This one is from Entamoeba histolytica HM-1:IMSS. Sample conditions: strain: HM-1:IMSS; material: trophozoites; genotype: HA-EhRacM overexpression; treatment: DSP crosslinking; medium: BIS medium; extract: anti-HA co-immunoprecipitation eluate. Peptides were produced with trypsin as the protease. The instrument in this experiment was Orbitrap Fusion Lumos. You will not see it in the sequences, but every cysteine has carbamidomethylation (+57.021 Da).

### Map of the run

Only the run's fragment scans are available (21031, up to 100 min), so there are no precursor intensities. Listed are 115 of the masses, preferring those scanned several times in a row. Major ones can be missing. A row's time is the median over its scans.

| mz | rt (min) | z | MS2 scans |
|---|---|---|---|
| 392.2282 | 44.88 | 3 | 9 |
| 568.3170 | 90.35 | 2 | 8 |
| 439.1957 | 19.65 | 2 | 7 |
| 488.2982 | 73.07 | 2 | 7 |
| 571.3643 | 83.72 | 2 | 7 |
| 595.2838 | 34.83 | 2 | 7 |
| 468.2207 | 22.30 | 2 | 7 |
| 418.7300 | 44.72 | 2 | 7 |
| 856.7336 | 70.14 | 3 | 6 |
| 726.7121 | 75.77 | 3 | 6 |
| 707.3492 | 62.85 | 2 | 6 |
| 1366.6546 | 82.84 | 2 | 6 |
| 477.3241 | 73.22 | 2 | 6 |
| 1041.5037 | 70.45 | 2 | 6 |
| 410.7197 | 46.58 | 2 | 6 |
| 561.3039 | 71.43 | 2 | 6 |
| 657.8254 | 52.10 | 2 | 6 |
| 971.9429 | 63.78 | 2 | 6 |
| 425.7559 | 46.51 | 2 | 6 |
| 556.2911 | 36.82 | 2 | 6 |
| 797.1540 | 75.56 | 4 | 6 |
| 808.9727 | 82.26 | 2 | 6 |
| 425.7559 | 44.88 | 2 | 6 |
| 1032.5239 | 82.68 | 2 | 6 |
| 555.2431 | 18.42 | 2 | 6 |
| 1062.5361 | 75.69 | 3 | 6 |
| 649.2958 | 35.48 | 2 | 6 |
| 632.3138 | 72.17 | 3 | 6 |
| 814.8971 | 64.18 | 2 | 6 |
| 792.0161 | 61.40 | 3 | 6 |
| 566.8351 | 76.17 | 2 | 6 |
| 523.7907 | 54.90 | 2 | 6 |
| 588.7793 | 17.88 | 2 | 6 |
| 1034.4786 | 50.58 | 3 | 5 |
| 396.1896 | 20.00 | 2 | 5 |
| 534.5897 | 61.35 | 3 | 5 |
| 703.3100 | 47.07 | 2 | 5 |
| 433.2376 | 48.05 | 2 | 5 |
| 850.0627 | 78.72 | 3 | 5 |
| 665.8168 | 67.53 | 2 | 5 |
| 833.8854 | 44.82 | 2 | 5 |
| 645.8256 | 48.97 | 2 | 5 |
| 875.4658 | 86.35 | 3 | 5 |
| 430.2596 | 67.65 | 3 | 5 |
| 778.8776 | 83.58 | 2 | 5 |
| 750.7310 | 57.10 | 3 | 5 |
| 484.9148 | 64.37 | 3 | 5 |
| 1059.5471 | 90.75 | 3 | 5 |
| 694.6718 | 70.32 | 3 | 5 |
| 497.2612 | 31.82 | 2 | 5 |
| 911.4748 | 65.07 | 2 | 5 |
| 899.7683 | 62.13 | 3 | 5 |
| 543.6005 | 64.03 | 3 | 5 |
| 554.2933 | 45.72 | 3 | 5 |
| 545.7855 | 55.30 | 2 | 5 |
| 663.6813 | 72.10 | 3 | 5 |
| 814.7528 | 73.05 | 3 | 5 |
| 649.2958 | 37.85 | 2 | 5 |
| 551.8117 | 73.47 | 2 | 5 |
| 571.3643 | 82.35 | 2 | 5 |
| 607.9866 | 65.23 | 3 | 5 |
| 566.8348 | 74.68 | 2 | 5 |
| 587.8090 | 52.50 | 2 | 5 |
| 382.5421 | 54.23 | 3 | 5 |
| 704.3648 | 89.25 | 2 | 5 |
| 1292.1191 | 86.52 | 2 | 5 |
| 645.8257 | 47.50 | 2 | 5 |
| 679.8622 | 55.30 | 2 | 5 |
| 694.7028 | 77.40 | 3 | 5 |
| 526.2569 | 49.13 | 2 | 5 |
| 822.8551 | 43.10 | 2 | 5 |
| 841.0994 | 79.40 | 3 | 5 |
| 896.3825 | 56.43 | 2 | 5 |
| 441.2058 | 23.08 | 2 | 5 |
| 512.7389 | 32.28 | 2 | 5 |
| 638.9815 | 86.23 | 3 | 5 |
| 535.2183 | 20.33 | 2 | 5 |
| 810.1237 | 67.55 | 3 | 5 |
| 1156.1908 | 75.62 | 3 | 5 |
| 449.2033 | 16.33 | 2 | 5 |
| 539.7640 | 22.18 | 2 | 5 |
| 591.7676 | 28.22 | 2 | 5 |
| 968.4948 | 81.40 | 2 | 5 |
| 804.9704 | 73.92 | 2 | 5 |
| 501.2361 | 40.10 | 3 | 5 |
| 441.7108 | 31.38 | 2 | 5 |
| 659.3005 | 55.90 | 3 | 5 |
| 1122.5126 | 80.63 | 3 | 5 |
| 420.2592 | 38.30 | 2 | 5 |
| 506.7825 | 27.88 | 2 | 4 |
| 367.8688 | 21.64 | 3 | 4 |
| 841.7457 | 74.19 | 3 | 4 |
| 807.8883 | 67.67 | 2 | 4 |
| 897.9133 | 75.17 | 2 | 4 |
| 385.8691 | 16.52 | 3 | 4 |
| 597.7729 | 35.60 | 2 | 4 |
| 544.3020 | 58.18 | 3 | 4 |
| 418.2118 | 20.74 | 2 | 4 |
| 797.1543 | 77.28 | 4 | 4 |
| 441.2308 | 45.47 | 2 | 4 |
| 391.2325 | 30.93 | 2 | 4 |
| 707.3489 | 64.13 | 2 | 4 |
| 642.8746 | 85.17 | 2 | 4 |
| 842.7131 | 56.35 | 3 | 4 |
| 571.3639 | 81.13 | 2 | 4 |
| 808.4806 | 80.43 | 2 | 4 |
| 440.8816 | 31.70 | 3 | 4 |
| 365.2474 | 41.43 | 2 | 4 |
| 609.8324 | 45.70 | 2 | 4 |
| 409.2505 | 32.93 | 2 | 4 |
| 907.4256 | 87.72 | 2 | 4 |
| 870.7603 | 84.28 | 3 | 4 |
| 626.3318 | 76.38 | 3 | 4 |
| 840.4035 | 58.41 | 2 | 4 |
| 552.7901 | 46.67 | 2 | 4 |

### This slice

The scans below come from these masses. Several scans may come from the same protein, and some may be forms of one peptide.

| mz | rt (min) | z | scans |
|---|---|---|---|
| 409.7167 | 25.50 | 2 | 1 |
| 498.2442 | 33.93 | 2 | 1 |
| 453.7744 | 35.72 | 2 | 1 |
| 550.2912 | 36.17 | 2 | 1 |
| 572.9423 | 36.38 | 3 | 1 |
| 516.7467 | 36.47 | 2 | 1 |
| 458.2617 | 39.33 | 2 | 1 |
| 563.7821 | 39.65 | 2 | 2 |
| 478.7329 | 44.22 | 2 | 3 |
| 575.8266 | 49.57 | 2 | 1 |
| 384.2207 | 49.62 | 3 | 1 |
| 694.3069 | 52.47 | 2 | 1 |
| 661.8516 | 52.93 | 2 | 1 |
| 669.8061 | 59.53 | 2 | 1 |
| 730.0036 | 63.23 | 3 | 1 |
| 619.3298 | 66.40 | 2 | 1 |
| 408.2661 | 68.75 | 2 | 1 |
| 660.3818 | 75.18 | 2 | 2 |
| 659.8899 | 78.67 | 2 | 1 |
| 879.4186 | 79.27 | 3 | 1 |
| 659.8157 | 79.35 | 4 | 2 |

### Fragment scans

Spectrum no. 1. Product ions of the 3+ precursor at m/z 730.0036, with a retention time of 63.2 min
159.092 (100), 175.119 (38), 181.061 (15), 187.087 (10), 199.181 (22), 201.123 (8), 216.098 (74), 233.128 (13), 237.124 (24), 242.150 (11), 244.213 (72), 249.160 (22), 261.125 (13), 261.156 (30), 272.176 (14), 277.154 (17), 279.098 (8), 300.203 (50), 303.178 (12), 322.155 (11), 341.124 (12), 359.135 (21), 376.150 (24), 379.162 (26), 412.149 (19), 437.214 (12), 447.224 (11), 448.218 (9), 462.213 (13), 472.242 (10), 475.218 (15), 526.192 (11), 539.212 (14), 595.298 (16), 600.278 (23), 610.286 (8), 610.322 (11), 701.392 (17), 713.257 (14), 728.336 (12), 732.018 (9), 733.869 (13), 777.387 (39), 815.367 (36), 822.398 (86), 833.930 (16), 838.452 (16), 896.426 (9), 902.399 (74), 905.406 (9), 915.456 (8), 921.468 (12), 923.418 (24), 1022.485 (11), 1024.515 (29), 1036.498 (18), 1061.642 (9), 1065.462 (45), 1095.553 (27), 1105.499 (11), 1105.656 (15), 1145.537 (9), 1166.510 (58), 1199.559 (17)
Marked peaks:
175.119 → y1
437.214 → y3
600.278 → y4
728.336 → y5
815.367 → y6
902.399 → y7
1065.462 → y8
1166.510 → y9
595.298 → b5
923.418 → b8
462.213 → b8^2
1022.485 → b9
905.406 → b8-H2O
272.176 → a2
359.135 → TPC internal
379.162 → SQY internal
159.092 → imm. W
Peptide matches:
#1 WLGHTPCAVTYSSQYFDR, near certain
From: glutamine--tRNA ligase (EHI_062700, C4M1P6)

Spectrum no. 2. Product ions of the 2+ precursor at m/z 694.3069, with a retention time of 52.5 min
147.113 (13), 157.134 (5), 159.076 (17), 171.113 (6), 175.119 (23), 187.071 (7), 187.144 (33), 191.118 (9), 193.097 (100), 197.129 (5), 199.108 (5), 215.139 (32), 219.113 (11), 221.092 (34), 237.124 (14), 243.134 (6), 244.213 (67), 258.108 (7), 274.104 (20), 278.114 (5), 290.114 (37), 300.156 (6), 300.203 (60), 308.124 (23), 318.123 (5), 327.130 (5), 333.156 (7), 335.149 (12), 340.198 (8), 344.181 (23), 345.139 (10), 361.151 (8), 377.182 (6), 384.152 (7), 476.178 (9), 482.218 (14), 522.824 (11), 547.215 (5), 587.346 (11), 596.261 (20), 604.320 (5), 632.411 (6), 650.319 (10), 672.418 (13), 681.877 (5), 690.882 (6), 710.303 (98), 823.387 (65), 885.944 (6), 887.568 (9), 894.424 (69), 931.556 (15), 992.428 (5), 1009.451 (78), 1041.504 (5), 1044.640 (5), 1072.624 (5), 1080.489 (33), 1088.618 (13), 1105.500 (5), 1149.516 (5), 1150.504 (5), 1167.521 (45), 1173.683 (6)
Marked peaks:
175.119 → y1
335.149 → y2
482.218 → y3
596.261 → y4
710.303 → y5
823.387 → y6
894.424 → y7
1009.451 → y8
1080.489 → y9
1167.521 → y10
221.092 → b2
308.124 → b3
318.123 → y2-NH3
992.428 → y8-NH3
1149.516 → y10-H2O
1150.504 → y10-NH3
290.114 → b3-H2O
361.151 → b4-H2O
476.178 → b5-H2O
547.215 → b6-H2O
193.097 → a2
159.076 → SA internal
187.071 → AD internal
258.108 → ADA internal
274.104 → SAD internal
300.156 → DAI internal
345.139 → SADA internal
Peptide matches:
#1 GYSADAINNFCR, near certain
From: glutamine--tRNA ligase (EHI_062700, C4M1P6)

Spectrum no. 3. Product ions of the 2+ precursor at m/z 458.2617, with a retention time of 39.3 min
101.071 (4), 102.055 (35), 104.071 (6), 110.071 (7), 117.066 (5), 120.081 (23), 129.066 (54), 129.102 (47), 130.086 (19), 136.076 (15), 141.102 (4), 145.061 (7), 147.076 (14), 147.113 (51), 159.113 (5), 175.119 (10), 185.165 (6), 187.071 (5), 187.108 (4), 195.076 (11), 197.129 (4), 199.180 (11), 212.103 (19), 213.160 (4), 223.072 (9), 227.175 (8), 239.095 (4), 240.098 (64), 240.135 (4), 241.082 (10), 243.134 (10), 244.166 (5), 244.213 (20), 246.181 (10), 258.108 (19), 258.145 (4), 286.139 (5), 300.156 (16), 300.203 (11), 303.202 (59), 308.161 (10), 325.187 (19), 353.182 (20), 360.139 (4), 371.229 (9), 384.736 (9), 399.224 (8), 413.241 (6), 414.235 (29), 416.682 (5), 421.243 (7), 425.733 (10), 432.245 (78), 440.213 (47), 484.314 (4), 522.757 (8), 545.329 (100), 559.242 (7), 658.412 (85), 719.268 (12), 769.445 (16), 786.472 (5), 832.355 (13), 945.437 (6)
Marked peaks:
147.113 → y1
246.181 → y2
303.202 → y3
432.245 → y4
545.329 → y5
658.412 → y6
786.472 → y7
258.108 → b2
129.102 → y1-H2O
130.086 → y1-NH3
414.235 → y4-H2O
769.445 → y7-NH3
384.736 → y7-H2O^2
240.098 → b2-H2O
241.082 → b2-NH3
353.182 → b3-H2O
102.055 → a1
187.071 → EG internal
199.180 → II-CO internal
227.175 → II internal
243.134 → IE internal
286.139 → EGV internal
300.156 → IEG internal
399.224 → IEGV internal
413.241 → IIEG internal
101.071 → imm. Q
Peptide matches:
#1 EQIIEGVK, near certain
From: glutamine--tRNA ligase (EHI_062700, C4M1P6)

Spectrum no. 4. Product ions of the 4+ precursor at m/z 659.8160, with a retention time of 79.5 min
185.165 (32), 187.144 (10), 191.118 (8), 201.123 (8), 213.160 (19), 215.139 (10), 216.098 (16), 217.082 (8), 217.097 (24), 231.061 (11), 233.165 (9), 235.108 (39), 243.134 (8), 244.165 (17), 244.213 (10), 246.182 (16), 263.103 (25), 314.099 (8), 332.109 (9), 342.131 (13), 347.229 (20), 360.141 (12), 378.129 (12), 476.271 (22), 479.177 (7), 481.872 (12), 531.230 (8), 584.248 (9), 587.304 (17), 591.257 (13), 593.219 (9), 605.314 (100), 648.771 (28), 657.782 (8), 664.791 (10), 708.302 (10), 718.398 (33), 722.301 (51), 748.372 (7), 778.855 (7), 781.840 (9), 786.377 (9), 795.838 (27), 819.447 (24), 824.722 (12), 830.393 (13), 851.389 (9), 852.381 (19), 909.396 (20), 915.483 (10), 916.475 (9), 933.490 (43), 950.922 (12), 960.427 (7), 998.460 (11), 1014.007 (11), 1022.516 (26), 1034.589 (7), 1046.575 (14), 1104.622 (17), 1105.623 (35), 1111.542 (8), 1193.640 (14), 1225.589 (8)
Marked peaks:
246.182 → y2
347.229 → y3
476.271 → y4
605.314 → y5
718.398 → y6
819.447 → y7
933.490 → y8
1046.575 → y9
1193.640 → y10
1022.516 → y17^2
830.393 → y21^3
263.103 → b2
378.129 → b3
479.177 → b4
593.219 → b5
657.782 → b11^2
722.301 → b12^2
481.872 → b12^3
795.838 → b13^2
852.381 → b14^2
909.396 → b15^2
587.304 → y5-H2O
915.483 → y8-H2O
1014.007 → y17-NH3^2
950.922 → b16-H2O^2
235.108 → a2
187.144 → TI-CO internal
201.123 → TV internal
215.139 → TI internal
216.098 → TN internal
217.082 → DT internal
231.061 → DD internal
243.134 → IE internal
314.099 → DDT-H2O internal
332.109 → DDT internal
342.131 → EET-H2O internal
360.141 → EET internal
Peptide matches:
#1 FDDTNPEKETHEFINTIEETVK, near certain
From: glutamine--tRNA ligase (EHI_062700, C4M1P6)

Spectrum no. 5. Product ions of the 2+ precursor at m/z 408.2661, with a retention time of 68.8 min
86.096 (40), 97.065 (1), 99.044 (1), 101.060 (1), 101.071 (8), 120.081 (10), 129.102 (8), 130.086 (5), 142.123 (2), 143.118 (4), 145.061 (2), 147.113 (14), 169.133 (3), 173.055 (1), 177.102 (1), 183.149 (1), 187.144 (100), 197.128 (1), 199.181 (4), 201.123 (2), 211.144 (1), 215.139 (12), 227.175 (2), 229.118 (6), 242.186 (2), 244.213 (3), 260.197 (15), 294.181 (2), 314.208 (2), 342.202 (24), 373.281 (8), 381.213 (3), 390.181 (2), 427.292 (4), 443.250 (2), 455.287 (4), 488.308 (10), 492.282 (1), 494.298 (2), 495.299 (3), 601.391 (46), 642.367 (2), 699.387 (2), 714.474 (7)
Marked peaks:
147.113 → y1
260.197 → y2
373.281 → y3
488.308 → y4
601.391 → y5
714.474 → y6
215.139 → b2
443.250 → b4
129.102 → y1-H2O
130.086 → y1-NH3
242.186 → y2-H2O
197.128 → b2-H2O
187.144 → a2
199.181 → LL-CO internal
201.123 → LD-CO internal
227.175 → LL internal
229.118 → LD internal
342.202 → LLD internal
455.287 → LLDI internal
86.096 → imm. L/I
Peptide matches:
#1 TLLDIIK, near certain
From: glutamine--tRNA ligase (EHI_062700, C4M1P6)

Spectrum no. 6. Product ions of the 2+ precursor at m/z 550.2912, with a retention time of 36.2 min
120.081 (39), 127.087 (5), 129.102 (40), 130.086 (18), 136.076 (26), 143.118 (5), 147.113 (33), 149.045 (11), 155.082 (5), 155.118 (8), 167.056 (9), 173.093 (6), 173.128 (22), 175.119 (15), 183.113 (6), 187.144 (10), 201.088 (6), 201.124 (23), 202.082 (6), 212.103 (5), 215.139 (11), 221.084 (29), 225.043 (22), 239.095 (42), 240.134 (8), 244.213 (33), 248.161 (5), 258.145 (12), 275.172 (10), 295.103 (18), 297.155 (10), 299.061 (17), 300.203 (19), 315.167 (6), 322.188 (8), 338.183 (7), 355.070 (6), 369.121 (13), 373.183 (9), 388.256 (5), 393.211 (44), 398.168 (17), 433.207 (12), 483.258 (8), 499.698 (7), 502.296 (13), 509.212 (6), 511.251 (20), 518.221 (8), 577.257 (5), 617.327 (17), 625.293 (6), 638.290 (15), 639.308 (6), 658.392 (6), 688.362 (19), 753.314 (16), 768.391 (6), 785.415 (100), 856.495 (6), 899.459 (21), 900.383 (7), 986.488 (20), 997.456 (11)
Marked peaks:
147.113 → y1
275.172 → y2
388.256 → y3
502.296 → y4
617.327 → y5
688.362 → y6
785.415 → y7
393.211 → y7^2
899.459 → y8
986.488 → y9
201.124 → b2
315.167 → b3
483.258 → b5
129.102 → y1-H2O
130.086 → y1-NH3
258.145 → y2-NH3
768.391 → y7-NH3
183.113 → b2-H2O
297.155 → b3-H2O
173.128 → a2
202.082 → SN internal
212.103 → NP internal
398.168 → NPAD internal
511.251 → PADNI internal
639.308 → PADNIQ internal
Peptide matches:
#1 LSNPADNIQK, near certain
From: glutamine--tRNA ligase (EHI_062700, C4M1P6)

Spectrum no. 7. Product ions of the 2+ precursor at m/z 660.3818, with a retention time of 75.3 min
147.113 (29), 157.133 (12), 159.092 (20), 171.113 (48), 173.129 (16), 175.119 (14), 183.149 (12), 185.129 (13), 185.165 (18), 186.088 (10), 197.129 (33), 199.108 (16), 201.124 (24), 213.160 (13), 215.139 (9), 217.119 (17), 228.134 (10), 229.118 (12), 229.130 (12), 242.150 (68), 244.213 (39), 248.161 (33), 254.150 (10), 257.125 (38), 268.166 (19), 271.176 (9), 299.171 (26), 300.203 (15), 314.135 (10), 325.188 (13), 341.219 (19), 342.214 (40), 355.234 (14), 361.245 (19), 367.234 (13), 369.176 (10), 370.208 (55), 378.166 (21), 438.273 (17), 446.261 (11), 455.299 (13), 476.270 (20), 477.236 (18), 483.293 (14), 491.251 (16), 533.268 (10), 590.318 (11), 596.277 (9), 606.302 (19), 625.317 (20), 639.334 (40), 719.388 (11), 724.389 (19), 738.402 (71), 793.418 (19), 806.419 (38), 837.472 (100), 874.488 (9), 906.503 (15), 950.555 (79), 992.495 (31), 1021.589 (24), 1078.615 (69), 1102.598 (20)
Marked peaks:
147.113 → y1
248.161 → y2
625.317 → y5
724.389 → y6
837.472 → y7
950.555 → y8
1021.589 → y9
1078.615 → y10
242.150 → b3
299.171 → b4
370.208 → b5
483.293 → b6
271.176 → a4
342.214 → a5
455.299 → a6
355.234 → LGAI internal
378.166 → VYD internal
477.236 → VYDV internal
491.251 → LVYD internal
Peptide matches:
#1 GALGAILVYDVTK, very likely
#2 GALGALVVYDITK, long shot

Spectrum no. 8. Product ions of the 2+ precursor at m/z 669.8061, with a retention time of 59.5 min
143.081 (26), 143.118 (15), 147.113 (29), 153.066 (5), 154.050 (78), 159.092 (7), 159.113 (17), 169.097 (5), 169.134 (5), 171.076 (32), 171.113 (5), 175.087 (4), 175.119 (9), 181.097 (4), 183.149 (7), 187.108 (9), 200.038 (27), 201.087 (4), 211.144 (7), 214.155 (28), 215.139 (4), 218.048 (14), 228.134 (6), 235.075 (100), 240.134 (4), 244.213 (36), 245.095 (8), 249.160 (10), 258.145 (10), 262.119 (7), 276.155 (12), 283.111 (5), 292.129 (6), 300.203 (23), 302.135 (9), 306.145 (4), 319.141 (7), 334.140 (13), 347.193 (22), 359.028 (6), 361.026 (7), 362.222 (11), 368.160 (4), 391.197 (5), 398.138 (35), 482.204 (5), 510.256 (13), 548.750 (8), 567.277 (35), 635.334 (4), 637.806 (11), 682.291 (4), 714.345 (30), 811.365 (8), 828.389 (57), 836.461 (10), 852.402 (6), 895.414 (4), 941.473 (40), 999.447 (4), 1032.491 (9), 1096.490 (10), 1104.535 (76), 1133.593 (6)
Marked peaks:
147.113 → y1
276.155 → y2
347.193 → y3
510.256 → y4
567.277 → y5
714.345 → y6
828.389 → y7
941.473 → y8
1104.535 → y9
235.075 → b2
398.138 → b3
258.145 → y2-H2O
811.365 → y7-NH3
171.076 → b2-CH4SO
334.140 → b3-CH4SO
637.806 → precursor-CH4SO^2
201.087 → AE internal
228.134 → LN internal
262.119 → NF internal
292.129 → GYA internal
319.141 → NFG internal
368.160 → FGY internal
391.197 → YLN internal
482.204 → NFGY internal
Peptide matches:
#1 SM[Oxidation]YLNFGYAEK, near certain
From: glutamine--tRNA ligase (EHI_062700, C4M1P6)

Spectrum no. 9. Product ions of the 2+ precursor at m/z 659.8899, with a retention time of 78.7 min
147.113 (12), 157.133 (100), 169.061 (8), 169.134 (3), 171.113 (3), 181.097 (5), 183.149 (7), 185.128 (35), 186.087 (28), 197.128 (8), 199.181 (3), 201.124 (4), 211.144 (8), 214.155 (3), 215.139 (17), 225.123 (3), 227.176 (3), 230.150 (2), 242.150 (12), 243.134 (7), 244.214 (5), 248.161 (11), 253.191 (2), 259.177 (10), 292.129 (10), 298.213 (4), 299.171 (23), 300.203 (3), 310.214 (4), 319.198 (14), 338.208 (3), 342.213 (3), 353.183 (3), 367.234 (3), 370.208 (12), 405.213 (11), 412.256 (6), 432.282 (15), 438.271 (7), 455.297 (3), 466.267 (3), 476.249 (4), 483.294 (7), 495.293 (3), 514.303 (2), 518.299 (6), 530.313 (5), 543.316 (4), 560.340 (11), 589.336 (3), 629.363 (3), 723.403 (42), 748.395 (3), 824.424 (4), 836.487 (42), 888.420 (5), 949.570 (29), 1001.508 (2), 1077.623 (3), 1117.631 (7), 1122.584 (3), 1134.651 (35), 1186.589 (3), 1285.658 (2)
Marked peaks:
147.113 → y1
248.161 → y2
319.198 → y3
432.282 → y4
560.340 → y5
723.403 → y6
836.487 → y7
949.570 → y8
1077.623 → y9
1134.651 → y10
185.128 → b2
242.150 → b3
370.208 → b4
483.294 → b5
230.150 → y2-H2O
543.316 → y5-NH3
530.313 → y9-H2O^2
1117.631 → y10-NH3
353.183 → b4-NH3
466.267 → b5-NH3
157.133 → a2
214.155 → a3
342.213 → a4
455.297 → a5
171.113 → IG internal
186.087 → GQ internal
199.181 → LL-CO internal
227.176 → LL internal
292.129 → YQ internal
299.171 → IGQ internal
405.213 → LYQ internal
412.256 → IGQL internal
476.249 → YQLA internal
518.299 → QLLY internal
Peptide matches:
#1 AIGQLLYQLATK, near certain
From: glutamine--tRNA ligase (EHI_062700, C4M1P6)
Looks chimeric with: EIIQPLVNAILENM[Oxidation]THK, charge 3, m/z 660.36; its peaks: b2 243.134, y7 888.420, y8 1001.508, y10 1186.589, y11 1285.658

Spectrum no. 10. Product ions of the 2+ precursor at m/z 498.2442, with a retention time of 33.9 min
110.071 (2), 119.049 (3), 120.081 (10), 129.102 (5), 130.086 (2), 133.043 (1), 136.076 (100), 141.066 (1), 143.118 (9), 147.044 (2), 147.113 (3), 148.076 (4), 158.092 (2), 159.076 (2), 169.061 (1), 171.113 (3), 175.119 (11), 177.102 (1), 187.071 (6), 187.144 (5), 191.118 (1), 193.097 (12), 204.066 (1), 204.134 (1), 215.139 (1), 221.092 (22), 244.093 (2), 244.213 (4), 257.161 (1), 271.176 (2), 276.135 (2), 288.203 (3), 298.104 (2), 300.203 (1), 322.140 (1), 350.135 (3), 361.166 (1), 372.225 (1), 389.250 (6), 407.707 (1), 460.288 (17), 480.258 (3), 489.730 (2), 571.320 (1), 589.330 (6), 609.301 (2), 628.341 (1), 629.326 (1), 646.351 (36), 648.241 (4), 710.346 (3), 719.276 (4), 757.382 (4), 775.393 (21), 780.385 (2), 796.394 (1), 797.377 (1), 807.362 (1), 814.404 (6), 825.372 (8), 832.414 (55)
Marked peaks:
175.119 → y1
288.203 → y2
389.250 → y3
460.288 → y4
589.330 → y5
646.351 → y6
775.393 → y7
832.414 → y8
221.092 → b2
350.135 → b3
158.092 → y1-NH3
271.176 → y2-NH3
372.225 → y3-NH3
571.320 → y5-H2O
628.341 → y6-H2O
629.326 → y6-NH3
757.382 → y7-H2O
814.404 → y8-H2O
407.707 → y8-H2O^2
193.097 → a2
322.140 → a3
489.730 → precursor-NH3^2
159.076 → GE-CO internal
169.061 → GE-H2O internal
187.071 → GE internal
187.144 → TL-CO internal
215.139 → TL internal
244.093 → GEG internal
136.076 → imm. Y
Peptide matches:
#1 YGEGEATLR, near certain
From: glutamine--tRNA ligase (EHI_062700, C4M1P6)

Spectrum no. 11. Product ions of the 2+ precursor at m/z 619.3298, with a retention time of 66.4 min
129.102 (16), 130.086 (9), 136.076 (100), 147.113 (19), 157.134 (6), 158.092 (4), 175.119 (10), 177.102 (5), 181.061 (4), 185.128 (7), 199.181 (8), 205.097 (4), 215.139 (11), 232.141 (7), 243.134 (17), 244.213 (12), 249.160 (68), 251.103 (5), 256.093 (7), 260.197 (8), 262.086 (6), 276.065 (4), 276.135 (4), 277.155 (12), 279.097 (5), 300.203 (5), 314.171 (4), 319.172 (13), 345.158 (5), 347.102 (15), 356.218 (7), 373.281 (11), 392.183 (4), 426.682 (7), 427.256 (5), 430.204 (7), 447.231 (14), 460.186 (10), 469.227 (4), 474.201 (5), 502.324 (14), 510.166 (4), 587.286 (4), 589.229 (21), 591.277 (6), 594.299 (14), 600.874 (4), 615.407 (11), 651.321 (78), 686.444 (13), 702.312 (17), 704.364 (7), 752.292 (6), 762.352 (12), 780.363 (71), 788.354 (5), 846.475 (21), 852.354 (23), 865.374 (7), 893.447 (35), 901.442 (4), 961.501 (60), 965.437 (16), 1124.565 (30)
Marked peaks:
147.113 → y1
260.197 → y2
373.281 → y3
502.324 → y4
615.407 → y5
686.444 → y6
846.475 → y7
961.501 → y8
1124.565 → y9
277.155 → b2
392.183 → b3
865.374 → b7
129.102 → y1-H2O
130.086 → y1-NH3
249.160 → a2
157.134 → AI-CO internal
185.128 → AI internal
215.139 → IE-CO internal
243.134 → IE internal
251.103 → YD-CO internal
276.065 → DC internal
279.097 → YD internal
314.171 → AIE internal
345.158 → CAI internal
347.102 → DCA internal
356.218 → IEL internal
427.256 → AIEL internal
460.186 → DCAI internal
474.201 → CAIE internal
510.166 → YDCA internal
136.076 → imm. Y
Peptide matches:
#1 IYDCAIELIK, near certain
From: glutamine--tRNA ligase (EHI_062700, C4M1P6)
Looks chimeric with: NM[Oxidation]KFDEALLEGFQSGR, charge 3, m/z 619.97; its peaks: y1 175.119, y2 232.141, b2 262.086, y3 319.172, y4 447.231, y5 594.299, y6 651.321, y7 780.363, b7 852.354, y8 893.447, b8 965.437

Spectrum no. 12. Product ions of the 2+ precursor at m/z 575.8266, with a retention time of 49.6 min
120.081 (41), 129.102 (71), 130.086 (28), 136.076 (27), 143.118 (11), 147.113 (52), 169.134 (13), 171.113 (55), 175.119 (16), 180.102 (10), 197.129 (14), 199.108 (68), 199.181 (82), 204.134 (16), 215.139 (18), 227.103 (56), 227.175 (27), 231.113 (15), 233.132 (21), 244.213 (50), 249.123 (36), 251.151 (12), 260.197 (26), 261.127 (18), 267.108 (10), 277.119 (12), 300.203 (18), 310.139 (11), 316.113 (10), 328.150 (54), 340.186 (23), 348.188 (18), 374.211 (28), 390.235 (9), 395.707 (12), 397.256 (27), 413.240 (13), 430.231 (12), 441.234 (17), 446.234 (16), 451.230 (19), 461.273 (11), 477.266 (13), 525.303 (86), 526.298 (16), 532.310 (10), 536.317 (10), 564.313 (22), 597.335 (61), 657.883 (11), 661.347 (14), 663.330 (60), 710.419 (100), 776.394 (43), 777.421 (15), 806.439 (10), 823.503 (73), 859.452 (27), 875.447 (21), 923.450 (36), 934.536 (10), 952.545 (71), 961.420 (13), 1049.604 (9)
Marked peaks:
147.113 → y1
260.197 → y2
397.256 → y3
526.298 → y4
597.335 → y5
710.419 → y6
823.503 → y7
952.545 → y8
1049.604 → y9
525.303 → y9^2
199.108 → b2
328.150 → b3
441.234 → b4
446.234 → b8^2
129.102 → y1-H2O
130.086 → y1-NH3
934.536 → y8-H2O
310.139 → b3-H2O
171.113 → a2
413.240 → a4
227.103 → PE internal
251.151 → HL internal
267.108 → EH internal
340.186 → PEI internal
451.230 → LAEH internal
Peptide matches:
#1 TPEILAEHLK, near certain
From: glutamine--tRNA ligase (EHI_062700, C4M1P6)
Looks chimeric with: LIM[Oxidation]IGESSVGK, charge 2, m/z 575.31; its peaks: y2 204.134, b2 227.175, b3 374.211, y4 390.235, y5 477.266, y7 663.330, y9 923.450

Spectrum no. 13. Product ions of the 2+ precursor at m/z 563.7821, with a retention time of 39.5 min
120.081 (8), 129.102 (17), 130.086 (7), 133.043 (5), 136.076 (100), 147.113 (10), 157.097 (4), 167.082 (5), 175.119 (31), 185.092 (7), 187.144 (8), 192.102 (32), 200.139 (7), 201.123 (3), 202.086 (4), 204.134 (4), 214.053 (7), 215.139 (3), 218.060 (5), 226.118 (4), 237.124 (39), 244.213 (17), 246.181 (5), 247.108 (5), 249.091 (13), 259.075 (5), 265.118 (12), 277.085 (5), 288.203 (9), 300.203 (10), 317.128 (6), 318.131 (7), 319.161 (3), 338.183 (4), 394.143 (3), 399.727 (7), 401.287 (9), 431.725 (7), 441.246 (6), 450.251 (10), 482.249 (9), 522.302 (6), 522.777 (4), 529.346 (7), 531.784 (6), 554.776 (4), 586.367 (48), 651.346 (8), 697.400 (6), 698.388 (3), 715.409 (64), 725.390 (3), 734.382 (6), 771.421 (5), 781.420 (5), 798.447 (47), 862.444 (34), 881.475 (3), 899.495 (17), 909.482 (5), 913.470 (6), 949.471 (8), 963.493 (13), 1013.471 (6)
Marked peaks:
175.119 → y1
288.203 → y2
401.287 → y3
529.346 → y4
586.367 → y5
715.409 → y6
862.444 → y7
431.725 → y7^2
963.493 → y8
482.249 → y8^2
265.118 → b2
697.400 → y6-H2O
698.388 → y6-NH3
798.447 → y7-CH4SO
399.727 → y7-CH4SO^2
899.495 → y8-CH4SO
450.251 → y8-CH4SO^2
247.108 → b2-H2O
394.143 → b3-H2O
237.124 → a2
531.784 → precursor-CH4SO^2
554.776 → precursor-H2O^2
249.091 → TM[Oxidation] internal
259.075 → M[Oxidation]E-H2O internal
277.085 → M[Oxidation]E internal
136.076 → imm. Y
Peptide matches:
#1 YTM[Oxidation]EGQLIR, near certain
From: glutamine--tRNA ligase (EHI_062700, C4M1P6)

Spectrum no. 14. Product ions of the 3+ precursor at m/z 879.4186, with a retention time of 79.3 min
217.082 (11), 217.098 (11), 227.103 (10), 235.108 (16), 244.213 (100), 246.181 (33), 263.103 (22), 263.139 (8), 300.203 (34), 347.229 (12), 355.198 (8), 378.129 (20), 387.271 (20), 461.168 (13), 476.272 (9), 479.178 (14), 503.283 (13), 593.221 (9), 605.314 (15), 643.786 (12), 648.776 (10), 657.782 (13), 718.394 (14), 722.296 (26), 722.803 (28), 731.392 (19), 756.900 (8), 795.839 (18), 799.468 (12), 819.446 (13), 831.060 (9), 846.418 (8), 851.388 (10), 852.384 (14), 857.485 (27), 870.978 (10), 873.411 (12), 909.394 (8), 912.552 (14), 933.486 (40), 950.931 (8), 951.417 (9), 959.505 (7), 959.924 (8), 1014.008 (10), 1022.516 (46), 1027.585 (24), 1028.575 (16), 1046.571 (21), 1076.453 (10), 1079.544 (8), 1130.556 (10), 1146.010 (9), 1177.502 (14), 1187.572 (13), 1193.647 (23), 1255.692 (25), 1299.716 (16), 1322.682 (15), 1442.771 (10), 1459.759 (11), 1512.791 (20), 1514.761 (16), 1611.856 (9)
The same neutral mass as scan 4, in a different charge state and at about the same time. The peaks in common include scan 4's y4, y5, y6, y7, y8, y9, y10 and y17^2.
Marked peaks:
246.181 → y2
347.229 → y3
476.272 → y4
605.314 → y5
718.394 → y6
819.446 → y7
933.486 → y8
1046.571 → y9
1193.647 → y10
1322.682 → y11
1459.759 → y12
1022.516 → y17^2
1079.544 → y18^2
1187.572 → y20^2
263.103 → b2
378.129 → b3
479.178 → b4
593.221 → b5
1076.453 → b9
1177.502 → b10
657.782 → b11^2
722.296 → b12^2
795.839 → b13^2
852.384 → b14^2
909.394 → b15^2
959.924 → b16^2
1014.008 → y17-NH3^2
461.168 → b4-H2O
648.776 → b11-H2O^2
950.931 → b16-H2O^2
951.417 → b16-NH3^2
235.108 → a2
873.411 → precursor-H2O^3
217.082 → DT internal
227.103 → PE internal
355.198 → PEK internal
722.803 → b12^2 M+1
Peptide matches:
#1 FDDTNPEKETHEFINTIEETVK, near certain
From: glutamine--tRNA ligase (EHI_062700, C4M1P6)

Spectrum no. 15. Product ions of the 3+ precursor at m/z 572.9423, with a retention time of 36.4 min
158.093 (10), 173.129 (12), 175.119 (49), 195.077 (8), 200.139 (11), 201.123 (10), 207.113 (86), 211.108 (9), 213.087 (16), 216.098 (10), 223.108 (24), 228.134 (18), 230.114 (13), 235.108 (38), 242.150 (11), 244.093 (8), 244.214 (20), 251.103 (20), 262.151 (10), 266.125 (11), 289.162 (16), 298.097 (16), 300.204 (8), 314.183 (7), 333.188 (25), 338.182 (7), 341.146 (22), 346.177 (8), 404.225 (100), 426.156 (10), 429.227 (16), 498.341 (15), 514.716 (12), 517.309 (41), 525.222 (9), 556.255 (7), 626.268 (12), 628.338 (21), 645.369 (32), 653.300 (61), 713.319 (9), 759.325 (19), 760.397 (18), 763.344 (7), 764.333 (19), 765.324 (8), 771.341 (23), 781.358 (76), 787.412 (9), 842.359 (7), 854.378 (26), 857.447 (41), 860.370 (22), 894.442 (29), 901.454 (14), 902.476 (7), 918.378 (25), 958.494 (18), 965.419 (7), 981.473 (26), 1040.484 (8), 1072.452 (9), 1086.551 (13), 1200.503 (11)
Marked peaks:
175.119 → y1
262.151 → y2
333.188 → y3
404.225 → y4
517.309 → y5
645.369 → y6
760.397 → y7
857.447 → y8
429.227 → y8^2
958.494 → y9
1086.551 → y10
235.108 → b2
759.325 → b6
860.370 → b7
1072.452 → b9
1200.503 → b10
158.093 → y1-NH3
628.338 → y6-NH3
314.183 → y6-H2O^2
842.359 → b7-H2O
763.344 → b14-NH3^2
207.113 → a2
213.087 → PD internal
216.098 → DQ-CO internal
230.114 → QT internal
242.150 → QI internal
244.093 → DQ internal
266.125 → HQ internal
298.097 → CH internal
341.146 → PDQ internal
426.156 → CHQ internal
525.222 → VCHQ internal
Peptide matches:
#1 AYVCHQTPDQIAASR, near certain
From: glutamine--tRNA ligase (EHI_062700, C4M1P6)

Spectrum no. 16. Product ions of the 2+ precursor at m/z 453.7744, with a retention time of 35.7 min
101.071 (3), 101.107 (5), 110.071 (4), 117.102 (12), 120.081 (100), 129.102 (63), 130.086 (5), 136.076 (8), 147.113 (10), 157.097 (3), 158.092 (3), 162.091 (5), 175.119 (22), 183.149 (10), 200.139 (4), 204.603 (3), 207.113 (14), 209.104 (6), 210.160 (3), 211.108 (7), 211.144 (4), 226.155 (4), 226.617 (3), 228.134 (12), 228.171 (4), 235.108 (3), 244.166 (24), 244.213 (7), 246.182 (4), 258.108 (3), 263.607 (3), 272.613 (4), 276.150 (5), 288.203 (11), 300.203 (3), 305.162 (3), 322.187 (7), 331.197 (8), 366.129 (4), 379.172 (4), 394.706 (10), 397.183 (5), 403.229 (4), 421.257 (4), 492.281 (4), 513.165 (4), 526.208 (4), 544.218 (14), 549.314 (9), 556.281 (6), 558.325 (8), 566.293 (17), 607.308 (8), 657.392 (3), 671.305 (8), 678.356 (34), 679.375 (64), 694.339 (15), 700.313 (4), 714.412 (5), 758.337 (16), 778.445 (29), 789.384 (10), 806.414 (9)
Marked peaks:
175.119 → y1
403.229 → y3
566.293 → y4
679.375 → y5
778.445 → y6
228.171 → b2
158.092 → y1-NH3
210.160 → b2-H2O
211.144 → b2-NH3
300.203 → b5-H2O^2
714.412 → b6-H2O
101.107 → a1
136.076 → imm. Y
Peptide matches:
#1 KVLYIDR, near certain
From: glutamine--tRNA ligase (EHI_062700, C4M1P6)
Looks chimeric with: AHSTM[Oxidation]VGVNLSPK, charge 3, m/z 452.90; its peaks: y1 147.113, b2 209.104, y2 244.166, y3 331.197, b4 397.183, b5 544.218, y5 558.325, y6 657.392

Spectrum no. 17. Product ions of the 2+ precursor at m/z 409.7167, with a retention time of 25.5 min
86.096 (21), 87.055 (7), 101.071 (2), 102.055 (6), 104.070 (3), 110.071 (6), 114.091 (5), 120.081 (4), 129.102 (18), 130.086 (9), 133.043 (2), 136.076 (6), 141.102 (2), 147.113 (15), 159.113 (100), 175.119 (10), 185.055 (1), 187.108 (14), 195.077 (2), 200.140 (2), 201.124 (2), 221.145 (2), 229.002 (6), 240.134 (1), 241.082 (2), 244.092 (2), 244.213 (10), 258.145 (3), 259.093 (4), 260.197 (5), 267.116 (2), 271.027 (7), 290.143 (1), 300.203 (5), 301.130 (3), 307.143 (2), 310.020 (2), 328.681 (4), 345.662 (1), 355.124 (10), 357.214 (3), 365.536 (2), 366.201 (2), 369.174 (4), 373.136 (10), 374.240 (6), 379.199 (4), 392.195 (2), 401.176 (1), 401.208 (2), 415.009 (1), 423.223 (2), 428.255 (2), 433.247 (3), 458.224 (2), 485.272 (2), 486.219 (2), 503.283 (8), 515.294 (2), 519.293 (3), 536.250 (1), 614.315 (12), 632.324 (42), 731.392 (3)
Marked peaks:
147.113 → y1
260.197 → y2
374.240 → y3
503.283 → y4
632.324 → y5
731.392 → y6
366.201 → y6^2
187.108 → b2
129.102 → y1-H2O
130.086 → y1-NH3
357.214 → y3-NH3
485.272 → y4-H2O
614.315 → y5-H2O
159.113 → a2
241.082 → EE-H2O internal
244.092 → EN internal
259.093 → EE internal
355.124 → EEN-H2O internal
373.136 → EEN internal
486.219 → EENL internal
86.096 → imm. L/I
87.055 → imm. N
102.055 → imm. E
Peptide matches:
#1 SVEENLK, near certain
From: glutamine--tRNA ligase (EHI_062700, C4M1P6)

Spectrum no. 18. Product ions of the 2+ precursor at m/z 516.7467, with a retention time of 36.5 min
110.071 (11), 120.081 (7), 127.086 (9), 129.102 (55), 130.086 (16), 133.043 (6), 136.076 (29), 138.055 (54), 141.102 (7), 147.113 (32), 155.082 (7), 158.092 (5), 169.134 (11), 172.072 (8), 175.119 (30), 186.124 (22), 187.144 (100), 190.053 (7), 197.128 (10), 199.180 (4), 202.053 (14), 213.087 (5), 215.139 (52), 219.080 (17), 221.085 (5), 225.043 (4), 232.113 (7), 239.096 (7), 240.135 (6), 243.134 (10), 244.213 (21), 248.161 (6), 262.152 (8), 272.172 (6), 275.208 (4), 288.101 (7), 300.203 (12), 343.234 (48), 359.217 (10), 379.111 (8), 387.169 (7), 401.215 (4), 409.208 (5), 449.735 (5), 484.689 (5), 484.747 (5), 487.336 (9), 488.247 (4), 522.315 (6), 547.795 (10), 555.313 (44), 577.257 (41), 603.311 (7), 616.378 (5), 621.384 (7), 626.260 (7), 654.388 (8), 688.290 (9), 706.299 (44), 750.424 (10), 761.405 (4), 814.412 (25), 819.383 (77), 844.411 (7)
Marked peaks:
147.113 → y1
343.234 → y3
555.313 → y5
654.388 → y6
814.412 → y7
219.080 → b2
379.111 → b3
129.102 → y1-H2O
130.086 → y1-NH3
155.082 → b2-CH4SO
626.260 → b6-CH4SO
484.747 → precursor-CH4SO^2
133.043 → imm. C(cam)
Peptide matches:
#1 AM[Oxidation]CVPDPVK, near certain
From: glutamine--tRNA ligase (EHI_062700, C4M1P6)

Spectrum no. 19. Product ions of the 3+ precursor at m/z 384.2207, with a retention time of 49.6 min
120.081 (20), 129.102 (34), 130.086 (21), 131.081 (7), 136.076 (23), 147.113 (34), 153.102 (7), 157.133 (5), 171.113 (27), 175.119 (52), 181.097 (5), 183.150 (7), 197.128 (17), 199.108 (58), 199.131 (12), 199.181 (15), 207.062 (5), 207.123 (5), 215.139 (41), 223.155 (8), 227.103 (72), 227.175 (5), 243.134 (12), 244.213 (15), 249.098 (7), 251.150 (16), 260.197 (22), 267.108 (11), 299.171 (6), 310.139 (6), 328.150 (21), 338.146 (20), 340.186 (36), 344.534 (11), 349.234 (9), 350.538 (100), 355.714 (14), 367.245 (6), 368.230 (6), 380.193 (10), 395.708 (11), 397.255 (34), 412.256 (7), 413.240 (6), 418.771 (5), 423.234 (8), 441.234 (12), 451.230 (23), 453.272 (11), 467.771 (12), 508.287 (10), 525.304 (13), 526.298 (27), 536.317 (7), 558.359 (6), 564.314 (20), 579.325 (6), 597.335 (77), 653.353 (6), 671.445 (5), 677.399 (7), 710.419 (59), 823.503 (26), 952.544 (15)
Same neutral mass as scan 12, at another charge and at about the same time. Recurring here: scan 12's y2, y3, y4, y5, y6, y7, y8 and y9^2.
Marked peaks:
147.113 → y1
260.197 → y2
397.255 → y3
199.131 → y3^2
526.298 → y4
597.335 → y5
299.171 → y5^2
710.419 → y6
355.714 → y6^2
823.503 → y7
412.256 → y7^2
952.544 → y8
525.304 → y9^2
350.538 → y9^3
199.108 → b2
328.150 → b3
441.234 → b4
129.102 → y1-H2O
130.086 → y1-NH3
508.287 → y4-H2O
579.325 → y5-H2O
467.771 → y8-H2O^2
181.097 → b2-H2O
310.139 → b3-H2O
171.113 → a2
413.240 → a4
199.181 → IL-CO internal
215.139 → EI-CO internal
223.155 → HL-CO internal
227.103 → PE internal
227.175 → IL internal
243.134 → EI internal
249.098 → EH-H2O internal
251.150 → HL internal
267.108 → EH internal
338.146 → AEH internal
340.186 → PEI internal
380.193 → EHL internal
451.230 → LAEH internal
453.272 → PEIL internal
653.353 → PEILAE internal
Peptide matches:
#1 TPEILAEHLK, near certain
From: glutamine--tRNA ligase (EHI_062700, C4M1P6)

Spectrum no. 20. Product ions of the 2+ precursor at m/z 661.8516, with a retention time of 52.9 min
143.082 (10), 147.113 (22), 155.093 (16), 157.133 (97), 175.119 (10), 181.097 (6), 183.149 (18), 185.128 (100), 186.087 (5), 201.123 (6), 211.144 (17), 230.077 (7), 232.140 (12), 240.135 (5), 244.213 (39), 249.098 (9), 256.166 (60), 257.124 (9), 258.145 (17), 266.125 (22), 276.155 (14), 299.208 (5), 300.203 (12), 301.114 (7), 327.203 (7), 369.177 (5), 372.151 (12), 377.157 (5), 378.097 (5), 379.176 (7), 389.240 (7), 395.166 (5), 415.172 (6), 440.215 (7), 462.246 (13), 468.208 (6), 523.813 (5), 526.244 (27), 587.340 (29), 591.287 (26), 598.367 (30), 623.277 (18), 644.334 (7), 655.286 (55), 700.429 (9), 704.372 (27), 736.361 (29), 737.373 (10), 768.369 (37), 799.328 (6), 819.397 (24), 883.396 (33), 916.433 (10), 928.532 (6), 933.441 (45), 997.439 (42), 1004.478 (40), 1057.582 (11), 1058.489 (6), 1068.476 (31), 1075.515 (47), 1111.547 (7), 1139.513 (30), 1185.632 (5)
Marked peaks:
147.113 → y1
276.155 → y2
389.240 → y3
587.340 → y5
700.429 → y6
928.532 → y8
1057.582 → y9
1185.632 → y10
266.125 → b2
395.166 → b3
623.277 → b5
736.361 → b6
258.145 → y2-H2O
249.098 → b2-NH3
377.157 → b3-H2O
Peptide matches:
#1 HQELDIPTIEK, near certain
From: glutamine--tRNA ligase (EHI_062700, C4M1P6)
Looks chimeric with: ALAANDIEFM[Oxidation]GR, charge 2, m/z 662.32; its peaks: y1 175.119, b2 185.128, y2 232.140, b3 256.166, b4 327.203, y3 379.176, y4 526.244, y5 655.286, y6 768.369, y7 883.396, y8 997.439, y9 1068.476, y10 1139.513

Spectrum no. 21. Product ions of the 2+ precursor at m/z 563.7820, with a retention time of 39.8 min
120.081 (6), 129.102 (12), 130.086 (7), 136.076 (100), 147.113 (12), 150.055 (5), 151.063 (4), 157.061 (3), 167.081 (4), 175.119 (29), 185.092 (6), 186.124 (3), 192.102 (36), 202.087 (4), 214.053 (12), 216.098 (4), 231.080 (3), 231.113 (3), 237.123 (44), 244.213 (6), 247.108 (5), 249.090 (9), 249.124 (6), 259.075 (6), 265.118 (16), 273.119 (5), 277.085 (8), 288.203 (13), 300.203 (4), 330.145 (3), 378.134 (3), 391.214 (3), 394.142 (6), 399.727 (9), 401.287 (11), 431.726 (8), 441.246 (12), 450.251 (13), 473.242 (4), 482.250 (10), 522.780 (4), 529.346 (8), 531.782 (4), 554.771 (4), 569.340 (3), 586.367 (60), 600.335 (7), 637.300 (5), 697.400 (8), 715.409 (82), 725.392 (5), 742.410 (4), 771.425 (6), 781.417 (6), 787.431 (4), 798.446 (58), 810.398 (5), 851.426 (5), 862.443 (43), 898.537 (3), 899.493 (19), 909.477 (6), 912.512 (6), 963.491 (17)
Same precursor as scan 13 and at about the same time. The peaks in common include scan 13's y3, y4, y5, y6, y7, y7^2, y8 and y8^2.
Marked peaks:
175.119 → y1
288.203 → y2
401.287 → y3
529.346 → y4
586.367 → y5
715.409 → y6
862.443 → y7
431.726 → y7^2
963.491 → y8
482.250 → y8^2
265.118 → b2
569.340 → y5-NH3
697.400 → y6-H2O
798.446 → y7-CH4SO
399.727 → y7-CH4SO^2
899.493 → y8-CH4SO
450.251 → y8-CH4SO^2
473.242 → y8-H2O^2
247.108 → b2-H2O
394.142 → b3-H2O
237.123 → a2
531.782 → precursor-CH4SO^2
554.771 → precursor-H2O^2
231.080 → TM[Oxidation]-H2O internal
249.090 → TM[Oxidation] internal
259.075 → M[Oxidation]E-H2O internal
277.085 → M[Oxidation]E internal
378.134 → TM[Oxidation]E internal
136.076 → imm. Y
Peptide matches:
#1 YTM[Oxidation]EGQLIR, near certain
From: glutamine--tRNA ligase (EHI_062700, C4M1P6)
Looks chimeric with: SQGLAAPENIK, charge 2, m/z 564.31; its peaks: y1 147.113, b2 216.098, b3 273.119, y5 600.335, y7 742.410, y9 912.512

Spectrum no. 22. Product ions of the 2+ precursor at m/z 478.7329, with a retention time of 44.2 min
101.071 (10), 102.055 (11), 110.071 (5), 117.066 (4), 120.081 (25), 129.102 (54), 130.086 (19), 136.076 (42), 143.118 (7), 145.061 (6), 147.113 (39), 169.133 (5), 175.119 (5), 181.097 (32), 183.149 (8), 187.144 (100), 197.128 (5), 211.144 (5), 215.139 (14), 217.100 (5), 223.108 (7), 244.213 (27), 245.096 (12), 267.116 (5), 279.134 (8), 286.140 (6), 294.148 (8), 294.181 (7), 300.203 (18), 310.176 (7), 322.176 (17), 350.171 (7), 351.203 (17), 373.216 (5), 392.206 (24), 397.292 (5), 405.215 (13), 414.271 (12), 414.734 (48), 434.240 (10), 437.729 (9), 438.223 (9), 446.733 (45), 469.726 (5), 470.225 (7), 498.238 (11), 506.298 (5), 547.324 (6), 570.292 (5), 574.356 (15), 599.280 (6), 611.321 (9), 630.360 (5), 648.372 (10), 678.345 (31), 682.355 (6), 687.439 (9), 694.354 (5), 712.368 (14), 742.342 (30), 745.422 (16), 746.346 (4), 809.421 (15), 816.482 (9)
Marked peaks:
147.113 → y1
294.181 → y2
351.203 → y3
498.238 → y4
611.321 → y5
712.368 → y6
809.421 → y7
405.215 → y7^2
245.096 → b2
129.102 → y1-H2O
130.086 → y1-NH3
434.240 → y4-CH4SO
547.324 → y5-CH4SO
648.372 → y6-CH4SO
694.354 → y6-H2O
745.422 → y7-CH4SO
373.216 → y7-CH4SO^2
181.097 → b2-CH4SO
217.100 → a2
446.733 → precursor-CH4SO^2
469.726 → precursor-H2O^2
120.081 → imm. F
Peptide matches:
#1 M[Oxidation]PTIM[Oxidation]GFK, near certain
From: glutamine--tRNA ligase (EHI_062700, C4M1P6)

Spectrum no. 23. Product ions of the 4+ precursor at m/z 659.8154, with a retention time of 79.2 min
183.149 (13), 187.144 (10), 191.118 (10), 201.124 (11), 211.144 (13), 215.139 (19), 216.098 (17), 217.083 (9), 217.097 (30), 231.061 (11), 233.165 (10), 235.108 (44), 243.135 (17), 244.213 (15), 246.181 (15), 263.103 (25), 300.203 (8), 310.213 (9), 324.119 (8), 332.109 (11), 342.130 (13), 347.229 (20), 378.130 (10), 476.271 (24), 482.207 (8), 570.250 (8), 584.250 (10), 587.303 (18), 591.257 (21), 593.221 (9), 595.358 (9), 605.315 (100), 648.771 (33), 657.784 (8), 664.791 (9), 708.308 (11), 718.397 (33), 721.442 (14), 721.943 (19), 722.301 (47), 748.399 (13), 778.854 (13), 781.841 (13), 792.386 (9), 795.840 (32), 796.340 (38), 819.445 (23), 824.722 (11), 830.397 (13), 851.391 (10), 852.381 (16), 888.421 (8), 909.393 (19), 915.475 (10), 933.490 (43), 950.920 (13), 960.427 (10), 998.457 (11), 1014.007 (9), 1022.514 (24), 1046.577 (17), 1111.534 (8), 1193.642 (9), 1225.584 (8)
Same neutral mass as scan 14, at another charge and at about the same time. Recurring here: scan 14's y4, y5, y6, y7, y8, y9, y10 and y17^2.
Marked peaks:
246.181 → y2
347.229 → y3
476.271 → y4
605.315 → y5
718.397 → y6
819.445 → y7
933.490 → y8
1046.577 → y9
1193.642 → y10
1022.514 → y17^2
830.397 → y21^3
263.103 → b2
378.130 → b3
593.221 → b5
657.784 → b11^2
722.301 → b12^2
795.840 → b13^2
852.381 → b14^2
587.303 → y5-H2O
915.475 → y8-H2O
1014.007 → y17-NH3^2
950.920 → b16-H2O^2
235.108 → a2
187.144 → TI-CO internal
201.124 → TV internal
215.139 → TI internal
216.098 → TN internal
217.083 → DT internal
231.061 → DD internal
243.135 → IE internal
332.109 → DDT internal
796.340 → b13^2 M+1
Peptide matches:
#1 FDDTNPEKETHEFINTIEETVK, near certain
From: glutamine--tRNA ligase (EHI_062700, C4M1P6)

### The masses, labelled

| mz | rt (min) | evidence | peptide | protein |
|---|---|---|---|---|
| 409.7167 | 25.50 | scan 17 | SVEENLK | glutamine--tRNA ligase (C4M1P6) |
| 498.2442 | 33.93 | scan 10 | YGEGEATLR | glutamine--tRNA ligase (C4M1P6) |
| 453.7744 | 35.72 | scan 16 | KVLYIDR | glutamine--tRNA ligase (C4M1P6) |
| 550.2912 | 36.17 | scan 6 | LSNPADNIQK | glutamine--tRNA ligase (C4M1P6) |
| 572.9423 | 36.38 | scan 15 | AYVCHQTPDQIAASR | glutamine--tRNA ligase (C4M1P6) |
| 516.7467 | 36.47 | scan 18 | AM[Oxidation]CVPDPVK | glutamine--tRNA ligase (C4M1P6) |
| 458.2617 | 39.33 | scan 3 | EQIIEGVK | glutamine--tRNA ligase (C4M1P6) |
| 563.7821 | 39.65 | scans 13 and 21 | YTM[Oxidation]EGQLIR | glutamine--tRNA ligase (C4M1P6) |
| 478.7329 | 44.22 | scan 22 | M[Oxidation]PTIM[Oxidation]GFK | glutamine--tRNA ligase (C4M1P6) |
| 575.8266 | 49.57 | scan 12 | TPEILAEHLK | glutamine--tRNA ligase (C4M1P6) |
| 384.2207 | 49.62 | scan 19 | TPEILAEHLK | glutamine--tRNA ligase (C4M1P6) |
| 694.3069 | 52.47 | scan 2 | GYSADAINNFCR | glutamine--tRNA ligase (C4M1P6) |
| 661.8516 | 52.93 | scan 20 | HQELDIPTIEK | glutamine--tRNA ligase (C4M1P6) |
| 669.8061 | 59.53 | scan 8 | SM[Oxidation]YLNFGYAEK | glutamine--tRNA ligase (C4M1P6) |
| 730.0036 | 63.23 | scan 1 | WLGHTPCAVTYSSQYFDR | glutamine--tRNA ligase (C4M1P6) |
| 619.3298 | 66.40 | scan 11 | IYDCAIELIK | glutamine--tRNA ligase (C4M1P6) |
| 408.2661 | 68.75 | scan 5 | TLLDIIK | glutamine--tRNA ligase (C4M1P6) |
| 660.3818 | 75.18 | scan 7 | GALGAILVYDVTK | - |
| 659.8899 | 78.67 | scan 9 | AIGQLLYQLATK | glutamine--tRNA ligase (C4M1P6) |
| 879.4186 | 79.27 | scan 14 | FDDTNPEKETHEFINTIEETVK | glutamine--tRNA ligase (C4M1P6) |
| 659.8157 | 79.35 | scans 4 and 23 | FDDTNPEKETHEFINTIEETVK | glutamine--tRNA ligase (C4M1P6) |

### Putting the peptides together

- Scans 1, 2, 3, 4, 5, 6, 8, 9, 10, 11, 12, 13, 14, 15, 16, 17, 18, 19, 20, 21, 22 and 23: 18 peptides of glutamine--tRNA ligase (EHI_062700, C4M1P6). These scans cover residues 30-36, 47-58, 94-104, 115-122, 137-145, 211-230, 255-265, 274-323, 327-341, 353-359, 369-377, 493-500, 503-514, 546-554 and 588-594 of its 753 residues.